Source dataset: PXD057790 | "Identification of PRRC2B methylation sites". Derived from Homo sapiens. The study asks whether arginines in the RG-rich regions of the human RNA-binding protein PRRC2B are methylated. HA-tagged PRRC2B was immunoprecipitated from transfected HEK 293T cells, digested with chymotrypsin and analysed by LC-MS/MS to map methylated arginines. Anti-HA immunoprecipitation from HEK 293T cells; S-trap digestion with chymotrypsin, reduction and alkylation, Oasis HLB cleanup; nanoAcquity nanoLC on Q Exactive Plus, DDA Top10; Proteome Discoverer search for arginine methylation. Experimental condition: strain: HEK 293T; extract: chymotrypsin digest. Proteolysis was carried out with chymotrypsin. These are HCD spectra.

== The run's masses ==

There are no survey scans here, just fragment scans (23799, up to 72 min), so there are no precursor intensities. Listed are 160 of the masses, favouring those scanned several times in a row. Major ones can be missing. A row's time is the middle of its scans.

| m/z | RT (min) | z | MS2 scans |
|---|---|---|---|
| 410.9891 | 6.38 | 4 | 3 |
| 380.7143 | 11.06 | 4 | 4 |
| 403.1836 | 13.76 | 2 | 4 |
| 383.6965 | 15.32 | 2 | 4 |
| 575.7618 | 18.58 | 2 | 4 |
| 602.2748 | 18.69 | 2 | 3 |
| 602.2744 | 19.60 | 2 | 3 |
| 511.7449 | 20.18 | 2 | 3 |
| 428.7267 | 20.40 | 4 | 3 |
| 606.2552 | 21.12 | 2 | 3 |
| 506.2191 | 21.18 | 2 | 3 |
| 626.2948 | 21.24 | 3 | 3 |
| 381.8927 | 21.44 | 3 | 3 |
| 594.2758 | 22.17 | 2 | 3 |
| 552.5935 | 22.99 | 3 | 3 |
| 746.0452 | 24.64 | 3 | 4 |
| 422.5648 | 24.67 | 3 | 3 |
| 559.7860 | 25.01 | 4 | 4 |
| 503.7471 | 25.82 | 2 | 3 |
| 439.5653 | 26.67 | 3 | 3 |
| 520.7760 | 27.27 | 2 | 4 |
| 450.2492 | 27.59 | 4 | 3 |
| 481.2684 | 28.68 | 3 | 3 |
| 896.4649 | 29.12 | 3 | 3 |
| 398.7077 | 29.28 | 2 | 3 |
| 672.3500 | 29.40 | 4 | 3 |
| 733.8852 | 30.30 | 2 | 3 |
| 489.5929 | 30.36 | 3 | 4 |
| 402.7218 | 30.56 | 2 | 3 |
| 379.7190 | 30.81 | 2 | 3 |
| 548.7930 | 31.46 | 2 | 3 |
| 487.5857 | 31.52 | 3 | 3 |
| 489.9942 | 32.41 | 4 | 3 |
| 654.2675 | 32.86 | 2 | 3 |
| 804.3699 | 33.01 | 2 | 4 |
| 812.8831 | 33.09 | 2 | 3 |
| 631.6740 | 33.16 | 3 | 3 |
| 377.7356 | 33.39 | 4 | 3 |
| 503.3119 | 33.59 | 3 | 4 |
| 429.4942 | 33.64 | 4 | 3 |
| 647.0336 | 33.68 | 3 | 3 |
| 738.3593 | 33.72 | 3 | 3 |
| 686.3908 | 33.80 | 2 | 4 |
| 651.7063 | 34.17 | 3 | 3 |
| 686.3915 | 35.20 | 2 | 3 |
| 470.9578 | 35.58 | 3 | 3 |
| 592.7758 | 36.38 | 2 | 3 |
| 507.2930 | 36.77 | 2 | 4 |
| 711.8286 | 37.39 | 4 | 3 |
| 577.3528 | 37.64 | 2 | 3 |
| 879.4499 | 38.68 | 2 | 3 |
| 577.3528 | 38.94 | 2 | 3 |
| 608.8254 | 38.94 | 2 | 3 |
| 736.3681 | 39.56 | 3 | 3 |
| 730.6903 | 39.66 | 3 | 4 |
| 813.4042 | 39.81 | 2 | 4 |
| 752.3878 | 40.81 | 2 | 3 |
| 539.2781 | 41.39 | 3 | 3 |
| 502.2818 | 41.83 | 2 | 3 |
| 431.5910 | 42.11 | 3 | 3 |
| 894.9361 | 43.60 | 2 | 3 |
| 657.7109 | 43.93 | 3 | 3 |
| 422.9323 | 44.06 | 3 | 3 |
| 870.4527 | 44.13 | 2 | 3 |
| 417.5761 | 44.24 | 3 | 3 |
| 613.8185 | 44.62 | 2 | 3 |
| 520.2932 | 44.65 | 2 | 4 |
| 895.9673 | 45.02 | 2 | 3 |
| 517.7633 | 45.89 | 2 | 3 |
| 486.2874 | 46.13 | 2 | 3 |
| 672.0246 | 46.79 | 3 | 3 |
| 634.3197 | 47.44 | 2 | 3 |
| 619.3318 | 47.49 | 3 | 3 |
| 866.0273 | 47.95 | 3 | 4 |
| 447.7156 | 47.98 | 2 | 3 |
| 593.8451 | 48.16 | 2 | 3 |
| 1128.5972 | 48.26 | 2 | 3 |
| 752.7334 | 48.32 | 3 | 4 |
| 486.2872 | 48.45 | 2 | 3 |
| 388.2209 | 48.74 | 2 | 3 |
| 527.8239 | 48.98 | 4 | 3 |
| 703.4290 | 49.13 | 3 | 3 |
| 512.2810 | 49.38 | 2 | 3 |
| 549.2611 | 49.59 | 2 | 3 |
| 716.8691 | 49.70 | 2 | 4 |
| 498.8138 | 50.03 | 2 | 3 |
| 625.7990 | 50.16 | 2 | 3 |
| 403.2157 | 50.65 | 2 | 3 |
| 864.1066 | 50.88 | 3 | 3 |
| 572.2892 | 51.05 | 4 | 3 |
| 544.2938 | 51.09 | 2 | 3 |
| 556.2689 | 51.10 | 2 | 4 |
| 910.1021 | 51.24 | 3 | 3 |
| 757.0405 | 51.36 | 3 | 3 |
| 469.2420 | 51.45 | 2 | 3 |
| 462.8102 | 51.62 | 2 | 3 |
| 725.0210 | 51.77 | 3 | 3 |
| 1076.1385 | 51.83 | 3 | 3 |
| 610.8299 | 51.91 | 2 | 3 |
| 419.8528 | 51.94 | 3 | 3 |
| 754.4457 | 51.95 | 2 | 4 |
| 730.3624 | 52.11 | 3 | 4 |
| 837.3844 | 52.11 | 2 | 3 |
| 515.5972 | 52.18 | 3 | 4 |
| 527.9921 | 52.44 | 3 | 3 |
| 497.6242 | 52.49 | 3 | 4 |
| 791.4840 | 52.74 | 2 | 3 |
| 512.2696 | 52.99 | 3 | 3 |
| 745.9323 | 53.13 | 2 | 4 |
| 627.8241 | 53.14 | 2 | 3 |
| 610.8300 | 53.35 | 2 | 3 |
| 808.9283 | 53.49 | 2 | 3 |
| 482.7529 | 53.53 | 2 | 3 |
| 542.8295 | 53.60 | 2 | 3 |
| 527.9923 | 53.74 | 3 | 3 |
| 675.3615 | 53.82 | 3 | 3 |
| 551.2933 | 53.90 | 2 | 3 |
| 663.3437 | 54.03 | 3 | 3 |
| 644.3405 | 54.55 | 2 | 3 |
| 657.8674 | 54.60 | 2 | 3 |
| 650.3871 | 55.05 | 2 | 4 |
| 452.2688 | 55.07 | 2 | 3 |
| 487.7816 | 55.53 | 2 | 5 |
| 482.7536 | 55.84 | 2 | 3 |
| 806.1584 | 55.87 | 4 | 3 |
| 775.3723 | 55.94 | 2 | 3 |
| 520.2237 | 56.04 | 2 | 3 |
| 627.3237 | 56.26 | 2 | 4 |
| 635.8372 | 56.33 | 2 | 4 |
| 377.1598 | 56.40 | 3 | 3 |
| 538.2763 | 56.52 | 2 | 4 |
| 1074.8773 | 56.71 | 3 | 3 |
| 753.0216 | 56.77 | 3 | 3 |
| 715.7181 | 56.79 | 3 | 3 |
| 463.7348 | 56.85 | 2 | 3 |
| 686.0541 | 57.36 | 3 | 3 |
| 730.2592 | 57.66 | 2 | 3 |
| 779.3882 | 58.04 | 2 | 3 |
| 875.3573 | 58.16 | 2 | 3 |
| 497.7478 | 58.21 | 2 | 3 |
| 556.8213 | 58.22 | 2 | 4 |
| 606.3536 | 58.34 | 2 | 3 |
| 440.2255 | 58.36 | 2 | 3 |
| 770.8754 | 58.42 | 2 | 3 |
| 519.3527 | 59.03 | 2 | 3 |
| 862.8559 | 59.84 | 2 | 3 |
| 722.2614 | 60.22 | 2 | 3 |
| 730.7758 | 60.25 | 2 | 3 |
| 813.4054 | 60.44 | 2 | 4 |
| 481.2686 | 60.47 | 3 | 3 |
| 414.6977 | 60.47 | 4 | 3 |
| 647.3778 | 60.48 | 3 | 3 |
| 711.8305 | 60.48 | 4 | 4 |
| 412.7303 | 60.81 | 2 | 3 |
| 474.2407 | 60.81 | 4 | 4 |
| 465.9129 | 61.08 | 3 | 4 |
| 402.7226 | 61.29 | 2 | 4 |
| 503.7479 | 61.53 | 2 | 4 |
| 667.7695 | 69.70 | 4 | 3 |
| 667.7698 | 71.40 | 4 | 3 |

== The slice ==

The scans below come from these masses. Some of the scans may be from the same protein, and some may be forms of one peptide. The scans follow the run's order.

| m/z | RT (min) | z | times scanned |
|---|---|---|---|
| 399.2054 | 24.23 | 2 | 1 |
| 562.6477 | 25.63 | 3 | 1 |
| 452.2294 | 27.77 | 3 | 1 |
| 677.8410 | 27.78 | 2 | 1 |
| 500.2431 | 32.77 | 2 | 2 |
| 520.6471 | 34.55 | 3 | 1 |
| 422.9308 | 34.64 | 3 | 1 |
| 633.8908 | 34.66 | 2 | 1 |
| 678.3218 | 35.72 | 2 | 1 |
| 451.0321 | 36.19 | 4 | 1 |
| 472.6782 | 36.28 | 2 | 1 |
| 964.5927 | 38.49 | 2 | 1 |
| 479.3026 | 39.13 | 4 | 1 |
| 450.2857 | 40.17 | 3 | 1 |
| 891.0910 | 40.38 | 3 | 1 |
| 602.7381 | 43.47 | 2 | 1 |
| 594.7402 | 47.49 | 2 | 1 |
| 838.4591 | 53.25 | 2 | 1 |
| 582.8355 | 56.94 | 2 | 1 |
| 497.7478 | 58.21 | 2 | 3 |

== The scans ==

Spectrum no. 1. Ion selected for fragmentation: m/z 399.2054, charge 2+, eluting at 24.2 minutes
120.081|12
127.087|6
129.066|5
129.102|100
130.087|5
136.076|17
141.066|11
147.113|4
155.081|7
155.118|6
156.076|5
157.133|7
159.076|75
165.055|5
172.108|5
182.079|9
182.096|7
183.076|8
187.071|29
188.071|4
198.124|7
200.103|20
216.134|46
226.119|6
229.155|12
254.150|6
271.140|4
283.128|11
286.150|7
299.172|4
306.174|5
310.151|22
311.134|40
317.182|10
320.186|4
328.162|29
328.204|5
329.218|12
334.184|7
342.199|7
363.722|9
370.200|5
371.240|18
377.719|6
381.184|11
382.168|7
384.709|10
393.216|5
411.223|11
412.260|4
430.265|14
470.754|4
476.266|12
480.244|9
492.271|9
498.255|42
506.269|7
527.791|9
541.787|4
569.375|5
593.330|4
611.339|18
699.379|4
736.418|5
Sequences that fit: {"DAISKTY": "90%"}
Protein: Small ribosomal subunit protein uS5 (RPS2, P15880)
Fragment matches: 182.08 y1, 283.13 y2, 411.22 y3, 498.26 y4, 611.34 y5, 306.17 y5++, 187.07 b2, 393.22 y3-H2O, 480.24 y4-H2O, 593.33 y5-H2O, 159.08 a2, 299.17 int SKT-H2O, 317.18 int SKT, 329.22 int ISK, 430.27 int ISKT, 136.08 imm. Y

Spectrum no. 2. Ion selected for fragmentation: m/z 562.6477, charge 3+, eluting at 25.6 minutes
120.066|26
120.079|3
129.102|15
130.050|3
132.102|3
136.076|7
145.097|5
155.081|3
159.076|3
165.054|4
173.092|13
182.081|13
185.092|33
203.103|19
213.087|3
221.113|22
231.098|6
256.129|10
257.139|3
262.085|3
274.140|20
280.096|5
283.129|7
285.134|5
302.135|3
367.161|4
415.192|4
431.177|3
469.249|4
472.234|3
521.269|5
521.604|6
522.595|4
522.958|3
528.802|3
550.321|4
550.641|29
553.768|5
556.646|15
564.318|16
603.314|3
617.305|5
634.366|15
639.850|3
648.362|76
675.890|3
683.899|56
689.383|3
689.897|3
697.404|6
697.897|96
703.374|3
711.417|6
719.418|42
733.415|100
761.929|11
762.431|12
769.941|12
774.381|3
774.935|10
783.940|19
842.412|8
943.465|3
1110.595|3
Sequences that fit: {"TRVSVQRTQAPAVATT": "90%"}
Protein: Small ribosomal subunit protein uS5 (RPS2, P15880)
Fragment matches: 120.07 y1, 221.11 y2, 528.80 b9++, 564.32 b10++, 648.36 b12++, 697.90 b13++, 733.42 b14++, 783.94 b15++, 203.10 y2-H2O, 274.14 y3-H2O, 1110.60 b10-NH3, 639.85 b12-NH3++, 689.38 b13-NH3++, 774.94 b15-H2O++, 556.65 precursor-H2O+++, 145.10 int AT-CO, 155.08 int AT-H2O, 173.09 int AT

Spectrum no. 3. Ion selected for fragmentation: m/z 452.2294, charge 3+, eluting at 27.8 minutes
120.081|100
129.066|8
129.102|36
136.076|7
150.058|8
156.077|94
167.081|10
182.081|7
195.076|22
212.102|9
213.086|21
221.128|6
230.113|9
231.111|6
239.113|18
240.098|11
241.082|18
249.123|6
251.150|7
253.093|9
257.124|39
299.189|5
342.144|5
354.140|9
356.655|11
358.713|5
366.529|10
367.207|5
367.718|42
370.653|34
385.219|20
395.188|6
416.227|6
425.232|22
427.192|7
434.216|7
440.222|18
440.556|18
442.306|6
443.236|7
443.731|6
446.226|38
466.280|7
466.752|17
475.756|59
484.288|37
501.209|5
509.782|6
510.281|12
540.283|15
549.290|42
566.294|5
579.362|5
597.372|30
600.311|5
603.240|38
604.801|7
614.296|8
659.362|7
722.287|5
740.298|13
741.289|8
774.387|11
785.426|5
Sequences that fit: {"QEFTDHLVKTH": "99%"}
Protein: Small ribosomal subunit protein uS5 (RPS2, P15880)
Fragment matches: 156.08 y1, 257.12 y2, 129.07 y2++, 385.22 y3, 484.29 y4, 597.37 y5, 299.19 y5++, 367.72 y6++, 425.23 y7++, 475.76 y8++, 549.29 y9++, 366.53 y9+++, 600.31 b10++, 239.11 y2-H2O, 367.21 y3-H2O, 466.28 y4-H2O, 579.36 y5-H2O, 358.71 y6-H2O++, 416.23 y7-H2O++, 466.75 y8-H2O++, 540.28 y9-H2O++, 604.80 y10-H2O++, 240.10 b2-H2O, 241.08 b2-NH3, 603.24 b5-H2O, 740.30 b6-H2O, 741.29 b6-NH3, 370.65 b6-H2O++, 427.19 b7-H2O++, 230.11 a2, 446.23 precursor-H2O+++, 221.13 int FT-CO, 231.11 int FT-H2O, 249.12 int FT, 251.15 int HL, 253.09 int DH, 354.14 int TDH, 442.31 int LVKT, 501.21 int FTDH, 120.08 imm. F

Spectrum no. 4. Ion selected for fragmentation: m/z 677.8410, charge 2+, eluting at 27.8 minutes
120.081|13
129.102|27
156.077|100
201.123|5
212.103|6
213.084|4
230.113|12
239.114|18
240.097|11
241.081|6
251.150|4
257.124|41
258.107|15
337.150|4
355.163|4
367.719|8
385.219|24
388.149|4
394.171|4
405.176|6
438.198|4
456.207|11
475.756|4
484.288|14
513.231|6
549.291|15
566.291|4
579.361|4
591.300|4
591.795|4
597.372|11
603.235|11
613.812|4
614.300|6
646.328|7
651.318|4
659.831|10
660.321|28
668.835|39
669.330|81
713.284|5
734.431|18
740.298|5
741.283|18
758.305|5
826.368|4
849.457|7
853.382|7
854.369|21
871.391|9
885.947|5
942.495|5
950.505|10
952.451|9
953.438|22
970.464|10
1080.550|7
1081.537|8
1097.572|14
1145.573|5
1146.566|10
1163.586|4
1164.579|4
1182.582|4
The same neutral mass as scan 3, in a different charge state and at about the same time. Recurring here: scan 3's y1, y2, y3, y4, y5, y6++, y8++ and y9++.
Sequences that fit: {"QEFTDHLVKTH": "99%"}
Protein: Small ribosomal subunit protein uS5 (RPS2, P15880)
Fragment matches: 156.08 y1, 257.12 y2, 385.22 y3, 484.29 y4, 597.37 y5, 734.43 y6, 367.72 y6++, 849.46 y7, 950.51 y8, 475.76 y8++, 1097.57 y9, 549.29 y9++, 613.81 y10++, 258.11 b2, 405.18 b3, 758.31 b6, 871.39 b7, 970.46 b8, 239.11 y2-H2O, 579.36 y5-H2O, 240.10 b2-H2O, 241.08 b2-NH3, 388.15 b3-NH3, 603.24 b5-H2O, 740.30 b6-H2O, 741.28 b6-NH3, 853.38 b7-H2O, 854.37 b7-NH3, 952.45 b8-H2O, 953.44 b8-NH3, 1080.55 b9-H2O, 1081.54 b9-NH3, 1182.58 b10-NH3, 591.30 b10-H2O++, 591.80 b10-NH3++, 230.11 a2, 668.84 precursor-H2O++, 669.33 precursor-NH3++, 251.15 int HL, 120.08 imm. F

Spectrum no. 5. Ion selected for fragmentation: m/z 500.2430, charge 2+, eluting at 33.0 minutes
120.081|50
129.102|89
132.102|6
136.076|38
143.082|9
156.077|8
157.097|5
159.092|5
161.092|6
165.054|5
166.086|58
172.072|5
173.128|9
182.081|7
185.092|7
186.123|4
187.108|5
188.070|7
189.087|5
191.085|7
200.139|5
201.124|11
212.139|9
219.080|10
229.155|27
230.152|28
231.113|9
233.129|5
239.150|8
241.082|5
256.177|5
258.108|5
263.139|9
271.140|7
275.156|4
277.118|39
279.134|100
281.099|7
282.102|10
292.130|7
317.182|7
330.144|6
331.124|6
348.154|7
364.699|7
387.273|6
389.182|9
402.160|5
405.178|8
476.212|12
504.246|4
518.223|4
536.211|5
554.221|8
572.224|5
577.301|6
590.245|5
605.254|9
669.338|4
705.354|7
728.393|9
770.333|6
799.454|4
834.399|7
Sequences that fit: {"TKSPYQEF": "99%"}
Protein: Small ribosomal subunit protein uS5 (RPS2, P15880)
Fragment matches: 166.09 y1, 770.33 y6, 230.15 b2, 317.18 b3, 577.30 b5, 705.35 b6, 834.40 b7, 277.12 y2-H2O, 405.18 y3-H2O, 212.14 b2-H2O, 330.14 int SPY-H2O, 348.15 int SPY, 389.18 int PYQ, 476.21 int SPYQ, 518.22 int PYQE, 120.08 imm. F, 136.08 imm. Y

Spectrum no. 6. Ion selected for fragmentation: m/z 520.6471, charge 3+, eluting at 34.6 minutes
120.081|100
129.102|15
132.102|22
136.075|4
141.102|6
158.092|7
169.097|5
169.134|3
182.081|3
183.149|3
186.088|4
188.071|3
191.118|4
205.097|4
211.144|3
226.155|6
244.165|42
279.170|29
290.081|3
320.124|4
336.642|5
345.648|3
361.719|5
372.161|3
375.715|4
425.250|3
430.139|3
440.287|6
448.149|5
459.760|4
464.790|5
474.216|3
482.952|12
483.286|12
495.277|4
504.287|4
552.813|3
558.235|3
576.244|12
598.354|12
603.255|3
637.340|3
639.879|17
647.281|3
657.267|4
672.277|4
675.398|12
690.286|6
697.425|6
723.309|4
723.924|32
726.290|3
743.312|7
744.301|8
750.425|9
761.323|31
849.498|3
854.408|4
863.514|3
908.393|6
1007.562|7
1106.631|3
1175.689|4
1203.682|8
Sequences that fit: {"IPAPRGTGIVSAPVPK": "99%"}
Protein: Small ribosomal subunit protein uS5 (RPS2, P15880)
Fragment matches: 244.17 y2, 440.29 y4, 598.35 y6, 697.43 y7, 639.88 y13++, 675.40 y14++, 723.92 y15++, 482.95 y15+++, 211.14 b2, 750.43 b8, 375.72 b8++, 863.51 b9, 129.10 y1-H2O, 226.16 y2-H2O, 183.15 a2, 483.29 y15+++ M+1

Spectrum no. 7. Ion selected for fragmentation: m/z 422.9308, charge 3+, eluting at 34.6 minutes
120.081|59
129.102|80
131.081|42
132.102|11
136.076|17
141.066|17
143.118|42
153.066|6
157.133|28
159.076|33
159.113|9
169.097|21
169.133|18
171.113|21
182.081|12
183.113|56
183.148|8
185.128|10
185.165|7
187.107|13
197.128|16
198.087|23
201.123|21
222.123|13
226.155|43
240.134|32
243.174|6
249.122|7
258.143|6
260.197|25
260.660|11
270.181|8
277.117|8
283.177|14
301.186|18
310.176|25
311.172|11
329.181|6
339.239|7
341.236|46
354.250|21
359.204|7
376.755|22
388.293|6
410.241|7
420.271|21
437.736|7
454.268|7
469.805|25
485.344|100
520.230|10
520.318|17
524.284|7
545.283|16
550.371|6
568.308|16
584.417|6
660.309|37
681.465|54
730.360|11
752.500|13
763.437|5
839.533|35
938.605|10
Sequences that fit: {"GTGIVSAPVPKKL": "99%"}
Protein: Small ribosomal subunit protein uS5 (RPS2, P15880)
Fragment matches: 132.10 y1, 260.20 y2, 388.29 y3, 485.34 y4, 243.17 y4++, 584.42 y5, 681.47 y6, 341.24 y6++, 752.50 y7, 376.76 y7++, 839.53 y8, 420.27 y8++, 938.61 y9, 469.81 y9++, 159.08 b2, 329.18 b4, 141.07 b2-H2O, 198.09 b3-H2O, 311.17 b4-H2O, 410.24 b5-H2O, 568.31 b7-H2O, 131.08 a2, 301.19 a4, 143.12 int GI-CO, 159.11 int VS-CO, 169.10 int AP, 169.13 int PV-CO, 171.11 int GI, 187.11 int VS, 197.13 int PV, 226.16 int PK, 240.13 int VSA-H2O, 258.14 int VSA, 270.18 int GIV, 354.25 int PKK, 550.37 int PVPKK

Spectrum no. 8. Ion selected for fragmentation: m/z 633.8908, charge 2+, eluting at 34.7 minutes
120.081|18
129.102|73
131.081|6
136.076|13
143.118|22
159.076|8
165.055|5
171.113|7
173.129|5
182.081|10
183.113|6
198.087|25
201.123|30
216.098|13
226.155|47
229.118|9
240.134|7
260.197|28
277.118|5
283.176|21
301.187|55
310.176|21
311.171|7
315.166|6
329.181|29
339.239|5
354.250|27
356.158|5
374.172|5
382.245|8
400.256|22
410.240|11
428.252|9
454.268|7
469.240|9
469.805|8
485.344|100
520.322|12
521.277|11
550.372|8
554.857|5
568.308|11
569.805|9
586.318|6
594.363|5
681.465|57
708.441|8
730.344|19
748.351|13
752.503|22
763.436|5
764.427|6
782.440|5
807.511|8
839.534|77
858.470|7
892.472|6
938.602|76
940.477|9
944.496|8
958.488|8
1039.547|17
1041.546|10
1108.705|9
The same neutral mass as scan 7, in a different charge state and at about the same time. Recurring here: that scan's b4, y2, y4, y6, y7, y8, y9 and y9++.
Sequences that fit: {"GTGIVSAPVPKKL": "99%"}
Protein: Small ribosomal subunit protein uS5 (RPS2, P15880)
Fragment matches: 260.20 y2, 485.34 y4, 681.47 y6, 752.50 y7, 839.53 y8, 938.60 y9, 469.81 y9++, 1108.71 y11, 554.86 y11++, 159.08 b2, 216.10 b3, 329.18 b4, 428.25 b5, 586.32 b7, 782.44 b9, 198.09 b3-H2O, 311.17 b4-H2O, 410.24 b5-H2O, 568.31 b7-H2O, 764.43 b9-H2O, 131.08 a2, 301.19 a4, 400.26 a5, 143.12 int GI-CO, 171.11 int GI, 226.16 int PK, 354.25 int PKK, 550.37 int PVPKK

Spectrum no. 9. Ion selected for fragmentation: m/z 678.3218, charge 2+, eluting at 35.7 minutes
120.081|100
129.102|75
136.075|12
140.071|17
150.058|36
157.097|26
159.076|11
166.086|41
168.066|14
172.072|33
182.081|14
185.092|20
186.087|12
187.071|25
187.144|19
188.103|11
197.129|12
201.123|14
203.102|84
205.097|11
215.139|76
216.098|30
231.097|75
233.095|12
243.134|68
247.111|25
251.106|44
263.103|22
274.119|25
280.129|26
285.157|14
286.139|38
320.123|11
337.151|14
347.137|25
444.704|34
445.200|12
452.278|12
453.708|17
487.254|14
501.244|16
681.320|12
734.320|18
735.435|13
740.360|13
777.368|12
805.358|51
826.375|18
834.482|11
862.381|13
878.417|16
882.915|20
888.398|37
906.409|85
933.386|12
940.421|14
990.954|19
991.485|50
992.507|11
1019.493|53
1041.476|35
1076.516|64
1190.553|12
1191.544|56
Sequences that fit: {"TSARGC[+57.0215]TATLGNF": "99%"}
Protein: Small ribosomal subunit protein uS5 (RPS2, P15880)
Fragment matches: 166.09 y1, 280.13 y2, 337.15 y3, 940.42 y9, 734.32 b7, 805.36 b8, 906.41 b9, 453.71 b9++, 1019.49 b10, 1076.52 b11, 1190.55 b12, 263.10 y2-NH3, 320.12 y3-NH3, 888.40 b9-H2O, 444.70 b9-H2O++, 445.20 b9-NH3++, 501.24 b10-H2O++, 777.37 a8, 878.42 a9, 285.16 int LGN, 120.08 imm. F

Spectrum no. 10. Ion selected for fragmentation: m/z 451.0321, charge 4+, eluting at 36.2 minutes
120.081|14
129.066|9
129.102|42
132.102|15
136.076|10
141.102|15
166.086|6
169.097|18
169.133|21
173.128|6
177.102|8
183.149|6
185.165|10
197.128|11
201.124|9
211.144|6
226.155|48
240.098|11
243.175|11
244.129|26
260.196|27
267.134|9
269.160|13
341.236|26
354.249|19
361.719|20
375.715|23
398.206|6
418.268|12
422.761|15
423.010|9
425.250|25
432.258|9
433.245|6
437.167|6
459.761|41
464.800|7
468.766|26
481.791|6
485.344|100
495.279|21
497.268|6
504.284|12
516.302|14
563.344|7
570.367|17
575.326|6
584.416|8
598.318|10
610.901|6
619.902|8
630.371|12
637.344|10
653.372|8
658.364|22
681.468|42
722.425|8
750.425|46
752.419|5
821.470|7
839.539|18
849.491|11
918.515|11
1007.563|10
Relative to scan 6, this peptide measures about 241.18 Da heavier. Recurring here: that scan's b2, b8 and b8++. Shifted by that mass, divided by the ion's charge: scan 6's y2 to 485.34 (y4 here), y4 to 681.47 (y6 here), y6 to 839.54 (y8 here), y15+++ to 563.34 (y17+++ here).
Sequences that fit: {"IPAPRGTGIVSAPVPKKL": "99%"}
Protein: Small ribosomal subunit protein uS5 (RPS2, P15880)
Fragment matches: 132.10 y1, 260.20 y2, 485.34 y4, 243.18 y4++, 584.42 y5, 681.47 y6, 341.24 y6++, 839.54 y8, 563.34 y17+++, 422.76 y17++++, 211.14 b2, 750.43 b8, 375.72 b8++, 432.26 b9++, 481.79 b10++, 575.33 b6-NH3, 516.30 b11-H2O++, 183.15 a2, 354.25 int PKK, 423.01 y17++++ M+1

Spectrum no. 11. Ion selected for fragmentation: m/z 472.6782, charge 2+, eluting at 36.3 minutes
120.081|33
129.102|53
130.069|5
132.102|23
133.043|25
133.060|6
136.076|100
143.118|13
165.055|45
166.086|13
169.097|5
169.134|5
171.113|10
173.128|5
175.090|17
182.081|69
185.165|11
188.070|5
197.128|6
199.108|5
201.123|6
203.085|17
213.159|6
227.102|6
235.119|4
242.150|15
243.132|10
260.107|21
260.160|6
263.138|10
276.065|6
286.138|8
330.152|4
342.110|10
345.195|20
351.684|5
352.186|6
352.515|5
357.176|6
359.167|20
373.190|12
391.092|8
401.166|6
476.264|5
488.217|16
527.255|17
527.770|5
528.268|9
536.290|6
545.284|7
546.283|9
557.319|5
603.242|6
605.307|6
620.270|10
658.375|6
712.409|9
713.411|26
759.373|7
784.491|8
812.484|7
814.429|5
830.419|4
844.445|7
Sequences that fit: {"MAGIDDC[+57.0215]Y": "99%"}
Protein: Small ribosomal subunit protein uS5 (RPS2, P15880)
Fragment matches: 182.08 y1, 342.11 y2, 203.09 b2, 260.11 b3, 373.19 b4, 488.22 b5, 603.24 b6, 175.09 a2, 345.20 a4, 242.15 int AGI, 286.14 int GID, 357.18 int AGID, 391.09 int DDC[+57.0215], 401.17 int GIDD, 133.04 imm. C(cam), 136.08 imm. Y

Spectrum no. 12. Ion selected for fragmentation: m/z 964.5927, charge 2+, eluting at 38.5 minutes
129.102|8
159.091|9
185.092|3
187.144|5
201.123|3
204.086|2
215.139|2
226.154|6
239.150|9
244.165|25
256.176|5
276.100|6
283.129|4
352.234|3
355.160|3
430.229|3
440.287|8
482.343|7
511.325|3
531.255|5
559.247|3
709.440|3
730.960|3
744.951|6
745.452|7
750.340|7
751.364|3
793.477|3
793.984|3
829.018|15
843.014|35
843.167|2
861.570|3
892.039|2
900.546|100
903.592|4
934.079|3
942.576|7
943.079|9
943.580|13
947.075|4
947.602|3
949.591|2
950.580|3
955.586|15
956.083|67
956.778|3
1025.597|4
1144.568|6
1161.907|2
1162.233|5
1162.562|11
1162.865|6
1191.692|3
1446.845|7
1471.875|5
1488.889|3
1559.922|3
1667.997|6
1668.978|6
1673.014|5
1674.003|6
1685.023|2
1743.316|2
Sequences that fit: {"VRLIPAPRGTGIVSAPVPK": "90%"}
Protein: Small ribosomal subunit protein uS5 (RPS2, P15880)
Fragment matches: 244.17 y2, 440.29 y4, 511.33 y5, 1025.60 y11, 1446.85 y15, 1559.92 y16, 1673.01 y17, 256.18 b2, 482.34 b4, 903.59 b8, 709.44 b14++, 1488.89 b15, 744.95 b15++, 793.48 b16++, 1685.02 b17, 843.01 b17++, 129.10 y1-H2O, 226.15 y2-H2O, 950.58 y10-H2O, 239.15 b2-NH3, 352.23 b3-NH3, 943.58 b9-NH3, 1471.88 b15-NH3, 1668.00 b17-NH3, 955.59 precursor-H2O++, 956.08 precursor-NH3++, 745.45 b15++ M+1, 793.98 b16++ M+1

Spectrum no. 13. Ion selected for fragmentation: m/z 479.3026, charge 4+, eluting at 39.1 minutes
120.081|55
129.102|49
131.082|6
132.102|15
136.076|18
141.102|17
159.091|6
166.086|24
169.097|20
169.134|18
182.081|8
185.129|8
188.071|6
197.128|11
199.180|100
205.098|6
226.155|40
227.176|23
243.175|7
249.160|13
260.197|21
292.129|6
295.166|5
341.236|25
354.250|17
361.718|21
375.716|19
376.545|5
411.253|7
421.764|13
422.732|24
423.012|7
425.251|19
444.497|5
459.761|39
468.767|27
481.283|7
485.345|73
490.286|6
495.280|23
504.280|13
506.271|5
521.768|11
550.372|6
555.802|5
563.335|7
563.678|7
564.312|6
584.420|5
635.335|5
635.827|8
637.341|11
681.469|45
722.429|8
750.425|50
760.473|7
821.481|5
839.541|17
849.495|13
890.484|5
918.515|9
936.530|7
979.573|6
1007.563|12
Against scan 10, this peptide measures about 113.08 Da heavier. The peaks in common include scan 10's y2, y4, y4++, y5, y6, y6++, y8 and y17+++.
Sequences that fit: {"LIPAPRGTGIVSAPVPKKL": "90%"}
Protein: Small ribosomal subunit protein uS5 (RPS2, P15880)
Fragment matches: 132.10 y1, 260.20 y2, 485.35 y4, 243.18 y4++, 584.42 y5, 681.47 y6, 341.24 y6++, 839.54 y8, 760.47 y15++, 563.34 y17+++, 227.18 b2, 199.18 a2, 354.25 int PKK, 550.37 int PVPKK

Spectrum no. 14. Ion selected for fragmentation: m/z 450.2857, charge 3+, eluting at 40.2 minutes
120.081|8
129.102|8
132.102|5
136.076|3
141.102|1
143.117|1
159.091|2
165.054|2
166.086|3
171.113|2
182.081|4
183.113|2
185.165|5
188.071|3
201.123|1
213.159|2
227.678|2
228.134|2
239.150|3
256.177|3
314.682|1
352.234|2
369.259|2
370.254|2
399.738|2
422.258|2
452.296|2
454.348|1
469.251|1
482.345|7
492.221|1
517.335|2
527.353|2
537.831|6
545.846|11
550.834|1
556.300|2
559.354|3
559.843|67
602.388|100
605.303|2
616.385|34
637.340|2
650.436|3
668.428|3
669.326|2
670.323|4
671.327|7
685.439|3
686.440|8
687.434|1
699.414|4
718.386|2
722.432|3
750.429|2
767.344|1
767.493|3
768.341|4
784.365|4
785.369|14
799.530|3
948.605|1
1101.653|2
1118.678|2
Sequences that fit: {"VRLIPAPRGTGIV": "99%"}
Protein: Small ribosomal subunit protein uS5 (RPS2, P15880)
Fragment matches: 699.41 y7, 256.18 b2, 369.26 b3, 482.35 b4, 650.44 b6, 452.30 b8++, 1118.68 b11, 559.84 b11++, 616.39 b12++, 213.16 y2-H2O, 239.15 b2-NH3, 120.08 b2-NH3++, 352.23 b3-NH3, 1101.65 b11-NH3, 550.83 b11-H2O++, 454.35 a4, 469.25 int PRGTG

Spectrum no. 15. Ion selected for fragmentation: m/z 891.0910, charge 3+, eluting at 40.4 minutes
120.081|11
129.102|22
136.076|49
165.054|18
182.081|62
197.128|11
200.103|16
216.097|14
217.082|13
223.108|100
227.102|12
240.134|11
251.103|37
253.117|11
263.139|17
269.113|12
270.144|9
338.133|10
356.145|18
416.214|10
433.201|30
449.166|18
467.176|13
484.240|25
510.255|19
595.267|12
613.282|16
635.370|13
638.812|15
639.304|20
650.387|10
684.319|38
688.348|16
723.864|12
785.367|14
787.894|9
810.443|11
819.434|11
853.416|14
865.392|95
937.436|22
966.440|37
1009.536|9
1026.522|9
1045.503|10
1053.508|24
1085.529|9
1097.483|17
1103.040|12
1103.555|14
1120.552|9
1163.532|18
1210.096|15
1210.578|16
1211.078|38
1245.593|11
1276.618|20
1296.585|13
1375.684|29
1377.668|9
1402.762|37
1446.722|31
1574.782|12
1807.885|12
Sequences that fit: {"SYSEVSQRPELVAQMTPEEKEAY": "99%"}
Protein: General transcription factor IIE subunit 1 (GTF2E1, P29083)
Fragment matches: 182.08 y1, 253.12 y2, 510.26 y4, 639.30 y5, 865.39 y7, 433.20 y7++, 966.44 y8, 1097.48 y9, 1296.59 y11, 1053.51 y18++, 1103.04 y19++, 1211.08 y21++, 251.10 b2, 338.13 b3, 467.18 b4, 937.44 b8, 1163.53 b10, 1276.62 b11, 638.81 b11++, 1375.68 b12, 688.35 b12++, 1446.72 b13, 723.86 b13++, 1574.78 b14, 787.89 b14++, 853.42 b15++, 1245.59 b22++, 449.17 b4-H2O, 223.11 a2, 200.10 int AQ, 216.10 int SQ, 217.08 int SE, 227.10 int PE, 356.15 int PEE, 484.24 int PEEK, 613.28 int PEEKE, 684.32 int PEEKEA, 136.08 imm. Y

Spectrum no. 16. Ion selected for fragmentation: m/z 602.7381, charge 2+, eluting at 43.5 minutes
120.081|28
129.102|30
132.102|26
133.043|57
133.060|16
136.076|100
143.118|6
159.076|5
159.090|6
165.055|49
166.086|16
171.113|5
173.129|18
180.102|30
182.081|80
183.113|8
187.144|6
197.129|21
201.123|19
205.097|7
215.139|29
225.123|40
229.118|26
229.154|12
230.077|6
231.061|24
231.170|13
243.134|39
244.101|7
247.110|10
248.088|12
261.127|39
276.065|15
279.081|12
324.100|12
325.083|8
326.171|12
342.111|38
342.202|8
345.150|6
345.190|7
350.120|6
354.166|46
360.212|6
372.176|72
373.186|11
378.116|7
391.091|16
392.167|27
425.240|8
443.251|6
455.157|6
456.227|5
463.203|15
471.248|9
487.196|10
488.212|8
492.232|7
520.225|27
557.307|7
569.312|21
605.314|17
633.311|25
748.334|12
Relative to scan 11, the neutral mass is about 260.12 Da heavier. The peaks in common include that scan's y1 and y2. Moved by the same mass: scan 11's b2 to 463.20 (b4 here), b3 to 520.23 (b5 here), b4 to 633.31 (b6 here), b5 to 748.33 (b7 here).
Sequences that fit: {"LM[+15.9949]MAGIDDC[+57.0215]Y": "98%"}
Protein: Small ribosomal subunit protein uS5 (RPS2, P15880)
Fragment matches: 182.08 y1, 342.11 y2, 261.13 b2, 392.17 b3, 463.20 b4, 520.23 b5, 633.31 b6, 748.33 b7, 324.10 y2-H2O, 197.13 b2-CH4SO, 456.23 b5-CH4SO, 569.31 b6-CH4SO, 492.23 a5, 605.31 a6, 350.12 int M[+15.9949]MA, 391.09 int DDC[+57.0215], 133.04 imm. C(cam), 136.08 imm. Y

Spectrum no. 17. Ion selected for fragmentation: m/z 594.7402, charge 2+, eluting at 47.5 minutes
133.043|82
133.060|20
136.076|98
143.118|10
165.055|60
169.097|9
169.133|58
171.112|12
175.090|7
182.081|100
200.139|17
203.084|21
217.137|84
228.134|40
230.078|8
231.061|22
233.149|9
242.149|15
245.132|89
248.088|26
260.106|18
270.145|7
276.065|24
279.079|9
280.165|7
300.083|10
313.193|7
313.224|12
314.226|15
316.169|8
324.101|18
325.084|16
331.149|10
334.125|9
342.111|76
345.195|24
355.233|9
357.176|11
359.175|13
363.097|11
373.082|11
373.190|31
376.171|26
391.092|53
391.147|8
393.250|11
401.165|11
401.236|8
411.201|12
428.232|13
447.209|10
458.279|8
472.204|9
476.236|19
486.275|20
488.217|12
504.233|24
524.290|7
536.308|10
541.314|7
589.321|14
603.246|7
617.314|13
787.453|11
Relative to scan 16, this peptide measures about 16.00 Da lighter. Shared peaks include that scan's y1 and y2. Moved by the same mass: scan 16's b2 to 245.13, b3 to 376.17, b4 to 447.21, b5 to 504.23, b6 to 617.31.
Sequences that fit: {"LMMAGIDDC[+57.0215]Y": "99%"}
Protein: Small ribosomal subunit protein uS5 (RPS2, P15880)
Fragment matches: 182.08 y1, 342.11 y2, 245.13 b2, 376.17 b3, 447.21 b4, 504.23 b5, 617.31 b6, 324.10 y2-H2O, 217.14 a2, 476.24 a5, 589.32 a6, 242.15 int AGI, 260.11 int MAG, 334.13 int MMA, 357.18 int AGID, 373.19 int MAGI, 391.09 int DDC[+57.0215], 391.15 int MMAG, 401.17 int GIDD, 133.04 imm. C(cam), 136.08 imm. Y

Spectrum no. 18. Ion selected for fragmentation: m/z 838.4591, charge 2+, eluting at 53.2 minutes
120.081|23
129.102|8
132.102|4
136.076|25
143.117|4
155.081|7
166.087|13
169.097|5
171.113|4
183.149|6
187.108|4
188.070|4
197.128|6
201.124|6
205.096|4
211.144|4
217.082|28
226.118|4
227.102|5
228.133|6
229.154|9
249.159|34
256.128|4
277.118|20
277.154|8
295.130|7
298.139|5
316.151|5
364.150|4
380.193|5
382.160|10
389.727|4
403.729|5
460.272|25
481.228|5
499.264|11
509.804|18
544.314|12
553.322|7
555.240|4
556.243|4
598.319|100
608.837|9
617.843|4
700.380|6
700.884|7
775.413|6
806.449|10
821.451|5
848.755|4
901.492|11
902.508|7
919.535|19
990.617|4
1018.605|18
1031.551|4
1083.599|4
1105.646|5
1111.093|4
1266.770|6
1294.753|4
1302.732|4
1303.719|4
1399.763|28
Sequences that fit: {"YLPGTSRPPIIVSEF": "90%"}
Protein: Structural maintenance of chromosomes protein 6 (SMC6, Q96SB8)
Fragment matches: 166.09 y1, 295.13 y2, 382.16 y3, 481.23 y4, 901.49 y8, 1399.76 y13, 700.38 y13++, 277.15 b2, 775.41 b7, 1294.75 b12, 277.12 y2-H2O, 364.15 y3-H2O, 249.16 a2, 256.13 int PGT, 298.14 int VSE-H2O, 316.15 int VSE, 499.26 int PGTSR, 120.08 imm. F, 136.08 imm. Y, 700.88 y13++ M+1

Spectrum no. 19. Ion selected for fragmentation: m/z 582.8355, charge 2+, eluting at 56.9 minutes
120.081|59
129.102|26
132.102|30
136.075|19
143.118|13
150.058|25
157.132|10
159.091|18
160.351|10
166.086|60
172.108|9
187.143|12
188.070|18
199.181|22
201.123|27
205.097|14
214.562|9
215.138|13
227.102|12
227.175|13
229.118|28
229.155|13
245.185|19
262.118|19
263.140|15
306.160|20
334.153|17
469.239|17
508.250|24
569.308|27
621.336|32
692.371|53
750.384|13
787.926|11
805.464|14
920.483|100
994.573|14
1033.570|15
Sequences that fit: {"GIEHALALDIL": "99%"}
Protein: General transcription factor IIE subunit 1 (GTF2E1, P29083)
Fragment matches: 132.10 y1, 245.19 y2, 994.57 y9, 508.25 b5, 621.34 b6, 692.37 b7, 805.46 b8, 920.48 b9, 1033.57 b10, 227.18 y2-H2O, 143.12 a2

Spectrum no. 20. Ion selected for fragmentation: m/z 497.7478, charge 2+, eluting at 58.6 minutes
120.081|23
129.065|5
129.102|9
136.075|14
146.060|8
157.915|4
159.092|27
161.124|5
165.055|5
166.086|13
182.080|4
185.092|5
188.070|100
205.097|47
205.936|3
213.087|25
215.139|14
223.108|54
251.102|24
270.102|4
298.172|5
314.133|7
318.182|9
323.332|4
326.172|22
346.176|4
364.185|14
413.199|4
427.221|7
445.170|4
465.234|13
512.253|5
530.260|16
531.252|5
Sequences that fit: {"SYLTPDLW": "98%"}
Protein: Small ribosomal subunit protein uS5 (RPS2, P15880)
Fragment matches: 205.10 y1, 318.18 y2, 530.26 y4, 251.10 b2, 364.19 b3, 465.23 b4, 512.25 y4-H2O, 346.18 b3-H2O, 223.11 a2, 185.09 int PD-CO, 213.09 int PD, 215.14 int LT, 314.13 int TPD, 326.17 int PDL, 427.22 int LTPD, 136.08 imm. Y, 159.09 imm. W

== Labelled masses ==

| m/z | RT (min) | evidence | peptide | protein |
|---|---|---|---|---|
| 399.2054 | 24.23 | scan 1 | DAISKTY | RPS2 |
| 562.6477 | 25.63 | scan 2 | TRVSVQRTQAPAVATT | RPS2 |
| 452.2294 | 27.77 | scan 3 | QEFTDHLVKTH | RPS2 |
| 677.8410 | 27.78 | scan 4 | QEFTDHLVKTH | RPS2 |
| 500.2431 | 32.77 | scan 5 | TKSPYQEF | RPS2 |
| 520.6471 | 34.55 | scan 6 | IPAPRGTGIVSAPVPK | RPS2 |
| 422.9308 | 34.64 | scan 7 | GTGIVSAPVPKKL | RPS2 |
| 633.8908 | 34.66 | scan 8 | GTGIVSAPVPKKL | RPS2 |
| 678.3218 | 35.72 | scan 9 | TSARGC[+57.0215]TATLGNF | RPS2 |
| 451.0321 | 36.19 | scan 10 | IPAPRGTGIVSAPVPKKL | RPS2 |
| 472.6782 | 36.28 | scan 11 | MAGIDDC[+57.0215]Y | RPS2 |
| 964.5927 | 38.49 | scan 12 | VRLIPAPRGTGIVSAPVPK | RPS2 |
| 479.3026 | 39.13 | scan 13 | LIPAPRGTGIVSAPVPKKL | RPS2 |
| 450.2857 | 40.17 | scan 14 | VRLIPAPRGTGIV | RPS2 |
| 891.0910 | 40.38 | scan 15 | SYSEVSQRPELVAQMTPEEKEAY | GTF2E1 |
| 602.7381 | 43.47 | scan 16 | LM[+15.9949]MAGIDDC[+57.0215]Y | RPS2 |
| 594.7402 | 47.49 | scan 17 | LMMAGIDDC[+57.0215]Y | RPS2 |
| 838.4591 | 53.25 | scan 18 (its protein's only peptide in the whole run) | YLPGTSRPPIIVSEF | SMC6 (rests on one peptide) |
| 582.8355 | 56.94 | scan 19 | GIEHALALDIL | GTF2E1 |
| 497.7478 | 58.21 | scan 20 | SYLTPDLW | RPS2 |

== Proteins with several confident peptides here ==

- Scans 1, 2, 3, 4, 5, 6, 7, 8, 9, 10, 11, 12, 13, 14, 16, 17 and 20: 14 peptides of Small ribosomal subunit protein uS5 (RPS2, P15880). These scans cover residues 193-236, 242-256 and 262-293 of its 293 residues.
- Scans 15 and 19: 2 peptides of General transcription factor IIE subunit 1 (GTF2E1, P29083). These scans cover residues 27-37 and 404-426 of its 439 residues.